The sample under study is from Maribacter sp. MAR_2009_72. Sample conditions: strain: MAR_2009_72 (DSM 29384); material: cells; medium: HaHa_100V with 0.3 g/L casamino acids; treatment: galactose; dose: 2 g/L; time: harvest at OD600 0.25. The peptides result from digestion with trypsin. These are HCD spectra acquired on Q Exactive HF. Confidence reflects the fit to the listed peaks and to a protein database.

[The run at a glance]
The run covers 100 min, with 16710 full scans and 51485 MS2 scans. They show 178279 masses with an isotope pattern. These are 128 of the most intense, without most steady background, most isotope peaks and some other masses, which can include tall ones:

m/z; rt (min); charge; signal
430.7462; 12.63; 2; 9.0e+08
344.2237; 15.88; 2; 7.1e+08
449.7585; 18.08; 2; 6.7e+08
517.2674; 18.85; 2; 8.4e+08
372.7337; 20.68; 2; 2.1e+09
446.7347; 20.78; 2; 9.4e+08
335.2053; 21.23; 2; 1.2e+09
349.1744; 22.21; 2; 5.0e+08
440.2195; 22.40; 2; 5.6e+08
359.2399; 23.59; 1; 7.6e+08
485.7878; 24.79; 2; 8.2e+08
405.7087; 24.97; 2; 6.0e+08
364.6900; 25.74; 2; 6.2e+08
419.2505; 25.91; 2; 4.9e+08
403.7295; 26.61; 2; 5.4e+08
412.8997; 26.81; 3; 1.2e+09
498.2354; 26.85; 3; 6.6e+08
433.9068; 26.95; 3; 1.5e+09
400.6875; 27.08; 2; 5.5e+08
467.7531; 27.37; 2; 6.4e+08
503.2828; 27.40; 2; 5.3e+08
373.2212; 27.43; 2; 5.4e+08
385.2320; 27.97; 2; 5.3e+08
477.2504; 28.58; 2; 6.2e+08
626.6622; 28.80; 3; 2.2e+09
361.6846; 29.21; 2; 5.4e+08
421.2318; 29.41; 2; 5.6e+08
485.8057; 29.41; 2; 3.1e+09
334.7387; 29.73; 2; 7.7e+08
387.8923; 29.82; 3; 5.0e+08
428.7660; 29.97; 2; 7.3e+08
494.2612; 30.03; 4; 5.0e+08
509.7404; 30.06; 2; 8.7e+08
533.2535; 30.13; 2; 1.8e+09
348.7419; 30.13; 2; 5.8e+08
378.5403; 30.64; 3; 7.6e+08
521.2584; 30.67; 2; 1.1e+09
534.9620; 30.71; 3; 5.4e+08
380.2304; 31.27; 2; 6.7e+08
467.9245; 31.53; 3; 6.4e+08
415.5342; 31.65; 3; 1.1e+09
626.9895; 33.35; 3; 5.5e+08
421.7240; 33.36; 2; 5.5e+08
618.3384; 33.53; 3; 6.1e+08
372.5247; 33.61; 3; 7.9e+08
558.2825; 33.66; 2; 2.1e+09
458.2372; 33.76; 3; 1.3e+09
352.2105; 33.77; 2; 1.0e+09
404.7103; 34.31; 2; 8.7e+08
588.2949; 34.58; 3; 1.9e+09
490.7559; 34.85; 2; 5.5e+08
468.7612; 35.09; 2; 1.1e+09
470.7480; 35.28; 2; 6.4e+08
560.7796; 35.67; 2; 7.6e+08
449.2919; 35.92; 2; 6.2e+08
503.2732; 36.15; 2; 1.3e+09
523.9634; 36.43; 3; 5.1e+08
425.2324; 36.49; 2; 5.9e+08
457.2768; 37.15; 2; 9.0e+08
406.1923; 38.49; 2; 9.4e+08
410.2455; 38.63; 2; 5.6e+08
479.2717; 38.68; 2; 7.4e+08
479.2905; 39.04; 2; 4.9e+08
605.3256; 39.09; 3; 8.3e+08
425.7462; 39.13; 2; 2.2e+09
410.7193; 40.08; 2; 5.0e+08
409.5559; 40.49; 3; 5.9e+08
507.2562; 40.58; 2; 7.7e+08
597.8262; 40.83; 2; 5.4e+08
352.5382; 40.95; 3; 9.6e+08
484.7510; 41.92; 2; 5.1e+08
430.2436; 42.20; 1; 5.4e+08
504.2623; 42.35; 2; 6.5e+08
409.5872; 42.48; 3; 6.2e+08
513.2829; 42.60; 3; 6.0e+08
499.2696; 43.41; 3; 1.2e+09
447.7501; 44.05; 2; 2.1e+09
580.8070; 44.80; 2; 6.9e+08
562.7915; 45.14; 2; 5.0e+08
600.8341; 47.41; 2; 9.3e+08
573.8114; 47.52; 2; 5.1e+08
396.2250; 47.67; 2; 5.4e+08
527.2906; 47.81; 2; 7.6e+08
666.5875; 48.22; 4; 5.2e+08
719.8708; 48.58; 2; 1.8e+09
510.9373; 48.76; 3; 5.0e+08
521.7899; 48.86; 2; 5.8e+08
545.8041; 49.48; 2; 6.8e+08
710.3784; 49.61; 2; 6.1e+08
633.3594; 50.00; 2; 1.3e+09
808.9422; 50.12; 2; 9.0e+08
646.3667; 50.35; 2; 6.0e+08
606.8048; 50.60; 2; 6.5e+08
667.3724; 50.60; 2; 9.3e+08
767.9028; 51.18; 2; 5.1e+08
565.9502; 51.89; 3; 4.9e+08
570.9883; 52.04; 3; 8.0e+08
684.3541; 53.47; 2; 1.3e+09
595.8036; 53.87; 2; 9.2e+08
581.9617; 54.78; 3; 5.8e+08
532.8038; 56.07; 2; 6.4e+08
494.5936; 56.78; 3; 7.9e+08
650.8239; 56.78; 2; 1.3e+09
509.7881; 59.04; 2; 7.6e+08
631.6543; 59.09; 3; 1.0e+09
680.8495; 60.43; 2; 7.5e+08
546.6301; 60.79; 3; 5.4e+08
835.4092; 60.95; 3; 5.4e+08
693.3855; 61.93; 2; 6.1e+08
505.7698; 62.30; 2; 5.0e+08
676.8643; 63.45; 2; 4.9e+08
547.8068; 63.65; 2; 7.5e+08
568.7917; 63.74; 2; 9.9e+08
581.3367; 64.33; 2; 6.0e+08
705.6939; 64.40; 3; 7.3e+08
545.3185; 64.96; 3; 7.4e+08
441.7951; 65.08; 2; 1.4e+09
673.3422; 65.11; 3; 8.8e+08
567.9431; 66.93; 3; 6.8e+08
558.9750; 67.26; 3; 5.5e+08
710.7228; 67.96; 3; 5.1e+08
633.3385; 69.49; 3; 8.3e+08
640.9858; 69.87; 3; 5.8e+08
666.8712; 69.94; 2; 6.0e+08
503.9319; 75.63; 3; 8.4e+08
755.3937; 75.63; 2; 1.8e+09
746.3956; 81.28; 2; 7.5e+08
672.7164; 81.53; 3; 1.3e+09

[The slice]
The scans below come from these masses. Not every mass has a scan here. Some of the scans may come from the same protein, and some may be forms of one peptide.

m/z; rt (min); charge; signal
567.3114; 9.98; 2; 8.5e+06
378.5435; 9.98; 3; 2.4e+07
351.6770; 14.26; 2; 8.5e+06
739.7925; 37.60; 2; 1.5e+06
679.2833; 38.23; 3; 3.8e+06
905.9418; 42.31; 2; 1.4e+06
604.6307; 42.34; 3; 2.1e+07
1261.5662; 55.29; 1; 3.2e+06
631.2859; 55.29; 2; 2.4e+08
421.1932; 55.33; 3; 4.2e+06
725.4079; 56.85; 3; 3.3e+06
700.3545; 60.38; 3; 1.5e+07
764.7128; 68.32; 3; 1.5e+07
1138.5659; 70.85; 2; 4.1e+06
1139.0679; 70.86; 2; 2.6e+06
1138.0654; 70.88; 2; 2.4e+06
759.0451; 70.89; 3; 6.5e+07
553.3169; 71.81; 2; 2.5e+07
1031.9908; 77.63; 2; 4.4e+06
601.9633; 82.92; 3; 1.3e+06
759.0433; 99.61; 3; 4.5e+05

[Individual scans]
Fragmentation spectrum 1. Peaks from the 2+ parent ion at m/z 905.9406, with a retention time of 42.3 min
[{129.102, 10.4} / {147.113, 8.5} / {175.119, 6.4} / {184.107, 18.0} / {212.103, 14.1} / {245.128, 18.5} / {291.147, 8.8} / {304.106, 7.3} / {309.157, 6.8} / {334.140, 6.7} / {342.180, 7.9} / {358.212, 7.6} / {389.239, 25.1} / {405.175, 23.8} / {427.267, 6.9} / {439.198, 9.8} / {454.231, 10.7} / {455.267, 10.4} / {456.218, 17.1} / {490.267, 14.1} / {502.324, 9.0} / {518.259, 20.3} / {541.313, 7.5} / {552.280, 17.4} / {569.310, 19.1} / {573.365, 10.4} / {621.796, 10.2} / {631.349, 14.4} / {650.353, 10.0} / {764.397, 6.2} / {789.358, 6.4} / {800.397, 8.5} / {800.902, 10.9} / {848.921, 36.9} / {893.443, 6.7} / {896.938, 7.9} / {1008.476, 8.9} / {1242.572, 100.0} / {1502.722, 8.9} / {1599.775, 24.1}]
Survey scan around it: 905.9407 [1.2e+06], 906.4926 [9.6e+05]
Proposed sequence: NPPFIPHDENPVGSYK
Assignment confidence: high
Next best: none found
Identified fragments: 147.113 y1 | 454.231 y4 | 650.353 y6 | 764.397 y7 | 893.443 y8 | 1008.476 y9 | 1242.572 y11 | 621.796 y11^2 | 1502.722 y13 | 1599.775 y14 | 800.397 y14^2 | 848.921 y15^2 | 212.103 b2 | 309.157 b3 | 456.218 b4 | 569.310 b5 | 129.102 y1-H2O | 291.147 b3-H2O | 439.198 b4-NH3 | 552.280 b5-NH3 | 184.107 a2 | 541.313 a5 | 896.938 precursor-H2O^2 | 245.128 internal PF | 342.180 internal PPF | 358.212 internal PFI | 455.267 internal PPFI | 800.902 y14^2 isotope

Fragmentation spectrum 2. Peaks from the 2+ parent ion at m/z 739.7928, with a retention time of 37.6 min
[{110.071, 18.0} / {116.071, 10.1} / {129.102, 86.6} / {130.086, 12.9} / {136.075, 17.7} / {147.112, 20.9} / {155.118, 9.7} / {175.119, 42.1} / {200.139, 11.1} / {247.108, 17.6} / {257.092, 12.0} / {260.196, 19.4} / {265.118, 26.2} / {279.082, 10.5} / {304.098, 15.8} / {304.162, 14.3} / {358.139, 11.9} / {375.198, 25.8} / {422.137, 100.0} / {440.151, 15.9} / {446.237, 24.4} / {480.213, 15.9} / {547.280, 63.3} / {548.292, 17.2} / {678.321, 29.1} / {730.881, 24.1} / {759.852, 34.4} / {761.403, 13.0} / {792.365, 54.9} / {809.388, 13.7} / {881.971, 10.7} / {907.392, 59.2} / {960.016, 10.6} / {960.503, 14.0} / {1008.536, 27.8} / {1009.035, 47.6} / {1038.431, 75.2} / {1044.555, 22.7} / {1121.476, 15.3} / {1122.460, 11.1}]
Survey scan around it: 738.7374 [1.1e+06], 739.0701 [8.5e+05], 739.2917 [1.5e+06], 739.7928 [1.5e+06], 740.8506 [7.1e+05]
Proposed sequence: EYM(ox)MDNMTAAER as its M+1 isotope
Assignment confidence: high
Next best: none found
Identified fragments: 175.119 y1 | 304.162 y2 | 375.198 y3 | 446.237 y4 | 547.280 y5 | 678.321 y6 | 792.365 y7 | 907.392 y8 | 1038.431 y9 | 440.151 b3 | 1121.476 y10-CH4SO | 422.137 b3-H2O | 265.118 a2 | 279.082 internal M(ox)M | 136.075 Imm-Y

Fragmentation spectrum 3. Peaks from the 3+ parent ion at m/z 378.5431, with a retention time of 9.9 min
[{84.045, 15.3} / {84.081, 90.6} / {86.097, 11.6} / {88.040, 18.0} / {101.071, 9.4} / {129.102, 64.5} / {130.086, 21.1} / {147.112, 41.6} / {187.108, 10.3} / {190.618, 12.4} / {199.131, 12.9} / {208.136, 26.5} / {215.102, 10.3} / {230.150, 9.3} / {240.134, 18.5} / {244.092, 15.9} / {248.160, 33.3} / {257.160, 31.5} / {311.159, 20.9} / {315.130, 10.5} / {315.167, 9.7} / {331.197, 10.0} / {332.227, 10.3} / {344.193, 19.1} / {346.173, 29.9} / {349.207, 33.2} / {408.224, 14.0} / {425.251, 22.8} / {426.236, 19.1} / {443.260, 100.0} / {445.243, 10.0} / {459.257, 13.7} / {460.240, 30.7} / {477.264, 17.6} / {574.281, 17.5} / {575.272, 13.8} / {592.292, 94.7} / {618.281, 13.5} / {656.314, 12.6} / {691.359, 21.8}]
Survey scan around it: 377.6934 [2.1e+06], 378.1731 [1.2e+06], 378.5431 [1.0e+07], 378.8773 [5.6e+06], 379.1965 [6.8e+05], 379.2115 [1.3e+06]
Proposed sequence: KQSVVDQTTK
Assignment confidence: high
Next best: none found
Identified fragments: 147.112 y1 | 248.160 y2 | 349.207 y3 | 477.264 y4 | 592.292 y5 | 691.359 y6 | 257.160 b2 | 344.193 b3 | 443.260 b4 | 129.102 y1-H2O | 130.086 y1-NH3 | 230.150 y2-H2O | 331.197 y3-H2O | 459.257 y4-H2O | 460.240 y4-NH3 | 574.281 y5-H2O | 240.134 b2-NH3 | 425.251 b4-H2O | 426.236 b4-NH3 | 187.108 internal SV | 215.102 internal VD | 244.092 internal DQ | 315.167 internal QSV | 84.045 Imm-Q-NH3 | 84.081 Imm-K-NH3 | 88.040 Imm-D | 101.071 Imm-Q

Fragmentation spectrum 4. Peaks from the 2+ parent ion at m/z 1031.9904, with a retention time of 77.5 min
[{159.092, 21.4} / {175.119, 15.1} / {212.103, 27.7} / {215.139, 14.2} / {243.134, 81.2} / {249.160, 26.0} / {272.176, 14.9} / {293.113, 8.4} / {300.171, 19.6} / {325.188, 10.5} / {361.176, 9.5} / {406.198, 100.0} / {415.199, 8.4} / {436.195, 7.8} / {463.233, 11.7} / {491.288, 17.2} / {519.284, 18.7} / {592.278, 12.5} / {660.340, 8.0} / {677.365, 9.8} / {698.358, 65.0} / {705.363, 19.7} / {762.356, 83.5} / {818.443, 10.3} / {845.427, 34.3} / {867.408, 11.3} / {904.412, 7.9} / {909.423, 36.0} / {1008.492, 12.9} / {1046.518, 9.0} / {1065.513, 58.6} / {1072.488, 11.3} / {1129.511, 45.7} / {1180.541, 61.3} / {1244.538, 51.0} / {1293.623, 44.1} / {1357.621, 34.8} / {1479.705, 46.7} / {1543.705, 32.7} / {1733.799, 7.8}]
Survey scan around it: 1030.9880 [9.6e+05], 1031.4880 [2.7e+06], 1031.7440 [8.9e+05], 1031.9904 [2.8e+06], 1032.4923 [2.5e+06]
Proposed sequence: LEYIWLDGYFPTQNM(ox)R as its M+1 isotope
Assignment confidence: high
Next best: none found
Identified fragments: 175.119 y1 | 436.195 y3 | 762.356 y6 | 909.423 y7 | 1072.488 y8 | 1129.511 y9 | 1244.538 y10 | 1357.621 y11 | 1543.705 y12 | 243.134 b2 | 406.198 b3 | 519.284 b4 | 705.363 b5 | 818.443 b6 | 698.358 y6-CH4SO | 845.427 y7-CH4SO | 1008.492 y8-CH4SO | 1065.513 y9-CH4SO | 1180.541 y10-CH4SO | 1293.623 y11-CH4SO | 1479.705 y12-CH4SO | 215.139 a2 | 491.288 a4 | 677.365 a5 | 272.176 internal IW-CO | 293.113 internal EY | 300.171 internal IW | 415.199 internal WLD | 463.233 internal YIW | 592.278 internal EYIW | 159.092 Imm-W

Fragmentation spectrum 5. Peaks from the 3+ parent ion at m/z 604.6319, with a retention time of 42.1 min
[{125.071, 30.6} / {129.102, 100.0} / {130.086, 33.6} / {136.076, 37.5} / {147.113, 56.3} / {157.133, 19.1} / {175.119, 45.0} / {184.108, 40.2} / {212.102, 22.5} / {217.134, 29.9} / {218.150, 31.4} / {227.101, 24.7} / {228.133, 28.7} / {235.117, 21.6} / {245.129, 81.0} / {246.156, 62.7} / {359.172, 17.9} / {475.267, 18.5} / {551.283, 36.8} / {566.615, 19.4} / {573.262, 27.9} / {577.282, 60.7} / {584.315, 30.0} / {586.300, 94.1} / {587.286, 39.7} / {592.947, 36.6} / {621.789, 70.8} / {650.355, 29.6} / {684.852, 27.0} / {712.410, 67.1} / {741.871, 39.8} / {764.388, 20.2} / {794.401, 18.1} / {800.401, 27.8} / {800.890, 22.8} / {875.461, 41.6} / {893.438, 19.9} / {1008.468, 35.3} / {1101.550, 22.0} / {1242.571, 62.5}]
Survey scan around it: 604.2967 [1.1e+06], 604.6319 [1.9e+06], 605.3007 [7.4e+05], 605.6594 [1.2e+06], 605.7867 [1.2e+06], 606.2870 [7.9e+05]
Proposed sequence: NPPFIPHDENPVGSYK as its M+1 isotope
Assignment confidence: high
Next best: none found
Identified fragments: 147.113 y1 | 650.355 y6 | 764.388 y7 | 893.438 y8 | 1008.468 y9 | 573.262 y10^2 | 1242.571 y11 | 621.789 y11^2 | 800.401 y14^2 | 212.102 b2 | 129.102 y1-H2O | 130.086 y1-NH3 | 184.108 a2 | 136.076 Imm-Y

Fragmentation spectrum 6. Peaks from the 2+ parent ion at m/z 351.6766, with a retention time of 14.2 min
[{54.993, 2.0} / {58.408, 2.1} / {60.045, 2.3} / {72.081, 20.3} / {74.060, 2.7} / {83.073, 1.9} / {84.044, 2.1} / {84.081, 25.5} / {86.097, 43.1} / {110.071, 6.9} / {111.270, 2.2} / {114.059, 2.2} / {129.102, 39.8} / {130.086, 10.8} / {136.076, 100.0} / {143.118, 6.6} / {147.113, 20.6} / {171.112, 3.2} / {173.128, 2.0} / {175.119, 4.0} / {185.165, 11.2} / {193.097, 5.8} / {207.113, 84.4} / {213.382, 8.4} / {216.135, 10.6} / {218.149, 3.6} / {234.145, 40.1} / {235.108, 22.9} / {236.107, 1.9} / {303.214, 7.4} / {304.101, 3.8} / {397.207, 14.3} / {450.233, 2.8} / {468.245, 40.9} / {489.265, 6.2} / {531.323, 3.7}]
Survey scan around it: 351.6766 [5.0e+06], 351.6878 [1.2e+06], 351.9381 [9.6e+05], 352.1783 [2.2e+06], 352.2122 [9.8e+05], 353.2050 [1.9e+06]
Proposed sequence: no reliable match

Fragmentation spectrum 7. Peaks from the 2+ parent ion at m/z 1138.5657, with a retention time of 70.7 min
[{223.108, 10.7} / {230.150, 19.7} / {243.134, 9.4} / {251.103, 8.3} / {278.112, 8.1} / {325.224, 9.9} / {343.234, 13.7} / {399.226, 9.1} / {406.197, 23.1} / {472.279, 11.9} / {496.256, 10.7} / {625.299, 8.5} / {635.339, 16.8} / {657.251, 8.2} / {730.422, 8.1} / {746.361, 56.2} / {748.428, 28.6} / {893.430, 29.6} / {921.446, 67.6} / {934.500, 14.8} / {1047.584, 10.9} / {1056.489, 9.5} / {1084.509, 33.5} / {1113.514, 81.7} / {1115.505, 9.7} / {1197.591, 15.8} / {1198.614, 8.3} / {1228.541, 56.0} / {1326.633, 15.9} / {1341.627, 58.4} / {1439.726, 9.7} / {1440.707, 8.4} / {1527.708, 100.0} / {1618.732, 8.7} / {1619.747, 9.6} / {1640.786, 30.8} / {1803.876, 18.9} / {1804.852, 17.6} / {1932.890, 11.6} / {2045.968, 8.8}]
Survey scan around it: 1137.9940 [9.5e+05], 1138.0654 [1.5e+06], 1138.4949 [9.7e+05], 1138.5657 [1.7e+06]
Proposed sequence: TKLEYIWLDGYFPTQNMR as its M+1 isotope
Assignment confidence: high
Next best: none found
Identified fragments: 746.361 y6 | 893.430 y7 | 1056.489 y8 | 1113.514 y9 | 1228.541 y10 | 1341.627 y11 | 1527.708 y12 | 1640.786 y13 | 1932.890 y15 | 2045.968 y16 | 230.150 b2 | 343.234 b3 | 472.279 b4 | 635.339 b5 | 748.428 b6 | 934.500 b7 | 1047.584 b8 | 325.224 b3-H2O | 730.422 b6-H2O | 243.134 internal LE | 406.197 internal LEY

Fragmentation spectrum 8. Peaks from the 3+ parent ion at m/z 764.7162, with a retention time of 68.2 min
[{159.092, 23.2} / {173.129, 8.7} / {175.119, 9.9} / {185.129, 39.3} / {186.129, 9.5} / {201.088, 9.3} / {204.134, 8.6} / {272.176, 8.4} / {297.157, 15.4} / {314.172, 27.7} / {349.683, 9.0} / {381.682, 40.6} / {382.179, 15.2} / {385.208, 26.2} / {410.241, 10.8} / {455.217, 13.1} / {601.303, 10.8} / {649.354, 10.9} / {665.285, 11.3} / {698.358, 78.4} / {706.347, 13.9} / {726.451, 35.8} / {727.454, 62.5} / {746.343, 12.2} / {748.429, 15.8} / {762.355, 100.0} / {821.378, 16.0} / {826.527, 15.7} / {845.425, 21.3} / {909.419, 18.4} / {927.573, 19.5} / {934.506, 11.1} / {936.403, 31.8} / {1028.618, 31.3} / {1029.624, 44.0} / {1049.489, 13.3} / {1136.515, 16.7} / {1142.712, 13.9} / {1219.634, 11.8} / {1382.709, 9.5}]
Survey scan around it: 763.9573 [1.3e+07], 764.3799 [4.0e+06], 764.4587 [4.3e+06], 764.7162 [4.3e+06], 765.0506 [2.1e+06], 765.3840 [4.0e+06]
Proposed sequence: TKLEYIWLDGYFPTQNM(ox)R as its M+1 isotope
Assignment confidence: fairly high
Next best: none found
Identified fragments: 175.119 y1 | 762.355 y6 | 381.682 y6^2 | 909.419 y7 | 455.217 y7^2 | 748.429 b6 | 934.506 b7 | 1219.634 b10 | 1382.709 b11 | 601.303 y5-CH4SO | 698.358 y6-CH4SO | 349.683 y6-CH4SO^2 | 845.425 y7-CH4SO | 159.092 Imm-W

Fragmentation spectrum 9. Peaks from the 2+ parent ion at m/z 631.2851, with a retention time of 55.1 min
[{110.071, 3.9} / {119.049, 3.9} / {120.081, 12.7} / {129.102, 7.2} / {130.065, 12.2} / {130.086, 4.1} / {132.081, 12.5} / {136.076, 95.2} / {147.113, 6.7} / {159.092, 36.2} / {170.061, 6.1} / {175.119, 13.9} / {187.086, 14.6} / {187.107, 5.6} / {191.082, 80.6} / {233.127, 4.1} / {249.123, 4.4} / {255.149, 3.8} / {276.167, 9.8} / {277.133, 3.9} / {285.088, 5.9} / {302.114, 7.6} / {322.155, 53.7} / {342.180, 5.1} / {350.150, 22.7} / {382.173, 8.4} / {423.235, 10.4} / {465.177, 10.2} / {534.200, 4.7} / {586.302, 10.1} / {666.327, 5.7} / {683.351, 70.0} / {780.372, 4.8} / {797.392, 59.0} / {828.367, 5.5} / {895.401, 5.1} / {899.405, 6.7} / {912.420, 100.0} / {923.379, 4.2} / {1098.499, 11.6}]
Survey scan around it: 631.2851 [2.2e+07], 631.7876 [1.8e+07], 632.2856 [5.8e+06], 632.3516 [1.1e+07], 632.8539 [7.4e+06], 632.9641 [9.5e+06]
Proposed sequence: YWDNPYFTR
Assignment confidence: high
Next best: none found
Identified fragments: 175.119 y1 | 276.167 y2 | 423.235 y3 | 586.302 y4 | 683.351 y5 | 342.180 y5^2 | 797.392 y6 | 912.420 y7 | 1098.499 y8 | 350.150 b2 | 465.177 b3 | 666.327 y5-NH3 | 780.372 y6-NH3 | 895.401 y7-NH3 | 322.155 a2 | 249.123 internal FT | 302.114 internal WD | 120.081 Imm-F | 136.076 Imm-Y | 159.092 Imm-W

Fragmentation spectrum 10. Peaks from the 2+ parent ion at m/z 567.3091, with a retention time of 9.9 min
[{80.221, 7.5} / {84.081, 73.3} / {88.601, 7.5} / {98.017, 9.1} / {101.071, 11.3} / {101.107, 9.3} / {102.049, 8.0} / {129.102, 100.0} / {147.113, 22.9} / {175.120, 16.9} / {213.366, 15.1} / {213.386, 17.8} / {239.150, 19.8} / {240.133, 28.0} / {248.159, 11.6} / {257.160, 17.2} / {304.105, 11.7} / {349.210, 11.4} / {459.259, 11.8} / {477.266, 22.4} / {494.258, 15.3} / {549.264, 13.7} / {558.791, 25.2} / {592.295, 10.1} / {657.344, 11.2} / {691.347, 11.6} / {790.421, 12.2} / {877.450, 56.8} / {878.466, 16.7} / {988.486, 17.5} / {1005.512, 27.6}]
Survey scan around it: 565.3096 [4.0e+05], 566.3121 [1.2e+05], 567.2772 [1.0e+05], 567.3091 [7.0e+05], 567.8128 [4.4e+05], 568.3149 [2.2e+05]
Same neutral mass as scan 3, in a different charge state and at about the same time. Shared peaks include that scan's b2, y1, y2, y3, y4 and y5.
Proposed sequence: KQSVVDQTTK
Assignment confidence: fairly high
Next best: none found
Identified fragments: 147.113 y1 | 248.159 y2 | 349.210 y3 | 477.266 y4 | 592.295 y5 | 790.421 y7 | 877.450 y8 | 1005.512 y9 | 257.160 b2 | 657.344 b6 | 494.258 b9^2 | 129.102 y1-H2O | 459.259 y4-H2O | 988.486 y9-NH3 | 239.150 b2-H2O | 240.133 b2-NH3 | 101.107 a1 | 558.791 precursor-NH3^2 | 84.081 Imm-K-NH3 | 101.071 Imm-Q

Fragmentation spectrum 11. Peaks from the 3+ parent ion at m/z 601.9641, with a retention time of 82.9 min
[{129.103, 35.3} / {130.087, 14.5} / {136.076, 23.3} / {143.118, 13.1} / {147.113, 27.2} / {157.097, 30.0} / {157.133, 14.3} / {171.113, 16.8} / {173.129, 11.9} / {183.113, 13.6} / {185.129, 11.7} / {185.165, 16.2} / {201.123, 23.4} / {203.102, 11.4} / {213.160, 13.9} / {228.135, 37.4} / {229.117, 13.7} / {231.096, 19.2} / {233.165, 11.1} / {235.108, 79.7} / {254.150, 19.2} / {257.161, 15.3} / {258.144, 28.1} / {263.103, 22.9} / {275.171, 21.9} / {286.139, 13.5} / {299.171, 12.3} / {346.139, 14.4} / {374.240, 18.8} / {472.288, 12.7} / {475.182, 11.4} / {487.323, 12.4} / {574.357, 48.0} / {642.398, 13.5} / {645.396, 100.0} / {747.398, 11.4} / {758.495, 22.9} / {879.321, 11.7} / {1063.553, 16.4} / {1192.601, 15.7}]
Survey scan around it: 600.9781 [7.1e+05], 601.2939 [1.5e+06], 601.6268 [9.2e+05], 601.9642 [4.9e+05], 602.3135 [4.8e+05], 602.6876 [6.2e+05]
Proposed sequence: DFTEMGTDFIASLVQK as its M+2 isotope
Assignment confidence: fairly high
Next best: none found
Identified fragments: 147.113 y1 | 275.171 y2 | 374.240 y3 | 487.323 y4 | 574.357 y5 | 645.396 y6 | 263.103 b2 | 129.103 y1-H2O | 130.087 y1-NH3 | 257.161 y2-H2O | 258.144 y2-NH3 | 346.139 b3-H2O | 475.182 b4-H2O | 879.321 b8-H2O | 235.108 a2 | 157.133 internal IA-CO | 173.129 internal SL-CO | 183.113 internal SL-H2O | 185.129 internal IA | 185.165 internal LV-CO | 201.123 internal SL | 203.102 internal TE-CO | 213.160 internal LV | 228.135 internal VQ | 231.096 internal TE

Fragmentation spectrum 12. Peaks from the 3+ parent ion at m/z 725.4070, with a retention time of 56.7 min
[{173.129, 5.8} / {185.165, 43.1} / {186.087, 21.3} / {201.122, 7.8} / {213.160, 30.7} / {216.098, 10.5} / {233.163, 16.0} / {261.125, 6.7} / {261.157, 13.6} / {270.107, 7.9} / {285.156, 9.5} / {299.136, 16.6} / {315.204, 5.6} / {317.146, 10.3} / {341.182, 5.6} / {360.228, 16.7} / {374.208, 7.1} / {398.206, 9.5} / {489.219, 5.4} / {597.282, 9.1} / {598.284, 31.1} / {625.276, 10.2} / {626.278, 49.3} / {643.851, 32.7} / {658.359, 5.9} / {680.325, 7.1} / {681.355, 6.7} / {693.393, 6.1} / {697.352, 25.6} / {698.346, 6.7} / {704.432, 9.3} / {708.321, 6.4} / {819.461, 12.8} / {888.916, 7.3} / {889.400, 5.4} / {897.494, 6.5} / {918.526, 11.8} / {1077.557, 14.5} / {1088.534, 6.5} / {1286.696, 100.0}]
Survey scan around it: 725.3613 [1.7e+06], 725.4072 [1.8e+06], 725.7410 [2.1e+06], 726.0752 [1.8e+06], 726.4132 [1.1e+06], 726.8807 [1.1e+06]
Proposed sequence: VIFLTNTVPGDVVDVQTTKK
Assignment confidence: fairly high
Next best: none found
Identified fragments: 704.432 y6 | 819.461 y7 | 918.526 y8 | 1286.696 y12 | 643.851 y12^2 | 213.160 b2 | 360.228 b3 | 185.165 a2 | 173.129 internal TV-CO | 201.122 internal TV | 216.098 internal TN | 233.163 internal IF-CO | 261.157 internal IF | 270.107 internal PGD | 299.136 internal TNT-H2O | 317.146 internal TNT

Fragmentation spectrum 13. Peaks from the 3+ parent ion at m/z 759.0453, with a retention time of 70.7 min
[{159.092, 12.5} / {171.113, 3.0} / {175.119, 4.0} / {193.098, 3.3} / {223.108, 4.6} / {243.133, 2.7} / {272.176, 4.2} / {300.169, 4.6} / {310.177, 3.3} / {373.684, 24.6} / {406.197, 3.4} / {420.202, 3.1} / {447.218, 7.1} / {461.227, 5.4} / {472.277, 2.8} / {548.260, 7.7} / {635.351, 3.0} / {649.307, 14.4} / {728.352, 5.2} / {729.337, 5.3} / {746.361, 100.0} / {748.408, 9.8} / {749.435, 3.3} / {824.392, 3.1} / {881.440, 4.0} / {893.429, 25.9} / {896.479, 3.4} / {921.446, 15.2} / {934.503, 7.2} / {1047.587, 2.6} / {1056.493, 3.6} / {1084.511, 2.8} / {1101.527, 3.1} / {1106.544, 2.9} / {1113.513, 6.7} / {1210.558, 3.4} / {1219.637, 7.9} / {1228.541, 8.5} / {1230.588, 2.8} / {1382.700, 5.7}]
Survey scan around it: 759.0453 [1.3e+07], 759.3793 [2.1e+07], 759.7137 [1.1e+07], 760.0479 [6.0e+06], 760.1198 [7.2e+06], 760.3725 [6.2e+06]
Proposed sequence: TKLEYIWLDGYFPTQNMR
Assignment confidence: high
Next best: none found
Identified fragments: 175.119 y1 | 420.202 y3 | 548.260 y4 | 649.307 y5 | 746.361 y6 | 373.684 y6^2 | 893.429 y7 | 447.218 y7^2 | 1056.493 y8 | 1113.513 y9 | 1228.541 y10 | 472.277 b4 | 934.503 b7 | 1047.587 b8 | 1219.637 b10 | 1382.700 b11 | 728.352 y6-H2O | 729.337 y6-NH3 | 243.133 internal LE | 272.176 internal IW-CO | 300.169 internal IW | 406.197 internal LEY | 159.092 Imm-W

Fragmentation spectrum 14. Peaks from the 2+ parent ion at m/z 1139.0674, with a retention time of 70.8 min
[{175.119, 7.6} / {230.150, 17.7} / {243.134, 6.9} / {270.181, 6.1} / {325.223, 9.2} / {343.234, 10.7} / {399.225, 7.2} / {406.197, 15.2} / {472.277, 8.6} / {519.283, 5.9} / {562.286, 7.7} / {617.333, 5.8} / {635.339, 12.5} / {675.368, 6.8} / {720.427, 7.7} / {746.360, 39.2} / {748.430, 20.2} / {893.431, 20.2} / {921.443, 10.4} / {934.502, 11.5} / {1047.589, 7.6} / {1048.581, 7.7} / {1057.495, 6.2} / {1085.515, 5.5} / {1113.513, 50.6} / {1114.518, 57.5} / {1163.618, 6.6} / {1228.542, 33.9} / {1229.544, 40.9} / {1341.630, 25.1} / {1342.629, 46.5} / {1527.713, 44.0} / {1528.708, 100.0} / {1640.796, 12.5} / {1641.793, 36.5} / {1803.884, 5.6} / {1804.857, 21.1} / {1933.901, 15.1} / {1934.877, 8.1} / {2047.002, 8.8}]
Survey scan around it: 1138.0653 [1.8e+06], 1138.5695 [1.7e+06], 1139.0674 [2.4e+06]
Proposed sequence: TKLEYIWLDGYFPTQNMR as its M+2 isotope
Assignment confidence: high
Next best: none found
Identified fragments: 175.119 y1 | 746.360 y6 | 893.431 y7 | 1113.513 y9 | 1228.542 y10 | 1341.630 y11 | 1527.713 y12 | 1640.796 y13 | 230.150 b2 | 343.234 b3 | 472.277 b4 | 635.339 b5 | 748.430 b6 | 934.502 b7 | 1047.589 b8 | 325.223 b3-H2O | 617.333 b5-H2O | 720.427 a6 | 243.134 internal LE | 406.197 internal LEY | 519.283 internal LEYI | 1114.518 y9 isotope | 1229.544 y10 isotope | 1342.629 y11 isotope | 1528.708 y12 isotope | 1641.793 y13 isotope

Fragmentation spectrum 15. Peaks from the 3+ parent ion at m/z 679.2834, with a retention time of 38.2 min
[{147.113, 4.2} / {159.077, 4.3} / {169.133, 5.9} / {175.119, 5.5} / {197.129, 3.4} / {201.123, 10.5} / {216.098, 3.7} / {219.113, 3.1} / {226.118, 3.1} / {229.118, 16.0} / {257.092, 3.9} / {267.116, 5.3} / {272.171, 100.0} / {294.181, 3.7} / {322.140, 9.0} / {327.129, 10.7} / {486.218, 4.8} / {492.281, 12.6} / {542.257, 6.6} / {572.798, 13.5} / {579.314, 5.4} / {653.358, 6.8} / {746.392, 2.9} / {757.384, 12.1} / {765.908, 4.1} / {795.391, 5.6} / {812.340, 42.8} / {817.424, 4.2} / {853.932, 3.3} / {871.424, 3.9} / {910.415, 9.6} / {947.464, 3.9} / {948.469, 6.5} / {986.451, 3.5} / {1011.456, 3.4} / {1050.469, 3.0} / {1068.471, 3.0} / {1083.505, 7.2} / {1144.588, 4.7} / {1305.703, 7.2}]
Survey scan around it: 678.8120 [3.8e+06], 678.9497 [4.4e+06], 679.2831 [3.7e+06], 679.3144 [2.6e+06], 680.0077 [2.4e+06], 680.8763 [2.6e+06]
Proposed sequence: unknown

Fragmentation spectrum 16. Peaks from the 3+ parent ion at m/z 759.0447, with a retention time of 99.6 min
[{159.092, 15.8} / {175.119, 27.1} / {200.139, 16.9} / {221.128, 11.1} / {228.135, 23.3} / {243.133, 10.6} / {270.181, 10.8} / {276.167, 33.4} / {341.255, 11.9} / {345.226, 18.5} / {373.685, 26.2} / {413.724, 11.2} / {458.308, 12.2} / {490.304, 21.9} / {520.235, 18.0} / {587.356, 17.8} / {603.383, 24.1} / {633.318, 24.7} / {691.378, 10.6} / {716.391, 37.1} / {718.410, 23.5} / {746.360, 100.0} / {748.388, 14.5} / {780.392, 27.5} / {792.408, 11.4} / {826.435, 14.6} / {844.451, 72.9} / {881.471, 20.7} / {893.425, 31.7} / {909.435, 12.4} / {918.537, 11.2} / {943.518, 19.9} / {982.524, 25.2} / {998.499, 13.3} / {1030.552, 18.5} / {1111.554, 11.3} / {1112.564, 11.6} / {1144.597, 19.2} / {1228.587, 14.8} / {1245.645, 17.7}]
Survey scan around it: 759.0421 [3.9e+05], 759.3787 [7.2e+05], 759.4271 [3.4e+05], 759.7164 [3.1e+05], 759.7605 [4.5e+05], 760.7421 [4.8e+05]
The same precursor as scan 13, but 29 min later. Shared peaks include that scan's y1, y6, y6^2 and y7.
Proposed sequence: TKLEYIWLDGYFPTQNMR
Assignment confidence: low
Next best: none found
Identified fragments: 175.119 y1 | 746.360 y6 | 373.685 y6^2 | 893.425 y7 | 520.235 y8-NH3^2 | 1030.552 b8-NH3 | 1144.597 b9-H2O | 159.092 Imm-W

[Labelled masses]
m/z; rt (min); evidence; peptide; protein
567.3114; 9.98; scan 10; KQSVVDQTTK; -
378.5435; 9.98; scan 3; KQSVVDQTTK; -
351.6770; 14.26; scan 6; unknown; -
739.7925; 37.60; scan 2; EYM(ox)MDNMTAAER as its M+1 isotope; -
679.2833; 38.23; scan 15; unknown; -
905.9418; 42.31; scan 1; NPPFIPHDENPVGSYK; -
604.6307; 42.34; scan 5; NPPFIPHDENPVGSYK as its M+1 isotope; -
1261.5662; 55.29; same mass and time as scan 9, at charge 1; YWDNPYFTR; -
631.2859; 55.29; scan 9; YWDNPYFTR; -
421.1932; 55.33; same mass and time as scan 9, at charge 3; YWDNPYFTR; -
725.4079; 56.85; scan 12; VIFLTNTVPGDVVDVQTTKK; -
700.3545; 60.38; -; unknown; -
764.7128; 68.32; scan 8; TKLEYIWLDGYFPTQNM(ox)R as its M+1 isotope; glutamine synthetase (A0ABY0UMP6)
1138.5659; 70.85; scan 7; TKLEYIWLDGYFPTQNMR as its M+1 isotope; glutamine synthetase (A0ABY0UMP6)
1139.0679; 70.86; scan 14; TKLEYIWLDGYFPTQNMR as its M+2 isotope; glutamine synthetase (A0ABY0UMP6)
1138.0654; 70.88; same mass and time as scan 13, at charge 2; TKLEYIWLDGYFPTQNMR; glutamine synthetase (A0ABY0UMP6)
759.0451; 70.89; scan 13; TKLEYIWLDGYFPTQNMR; glutamine synthetase (A0ABY0UMP6)
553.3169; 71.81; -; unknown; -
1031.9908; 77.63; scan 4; LEYIWLDGYFPTQNM(ox)R as its M+1 isotope; glutamine synthetase (A0ABY0UMP6)
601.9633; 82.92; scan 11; DFTEMGTDFIASLVQK as its M+2 isotope; -
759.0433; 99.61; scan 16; TKLEYIWLDGYFPTQNMR (uncertain); glutamine synthetase (A0ABY0UMP6), if the peptide is right

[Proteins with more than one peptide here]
- Scans 4, 7, 8, 13 and 14: 2 peptides of glutamine synthetase (SAMN05192545_2334, A0ABY0UMP6, Maribacter dokdonensis). These scans cover residues 4-21 of its 338 residues. Scan 16 may belong here too.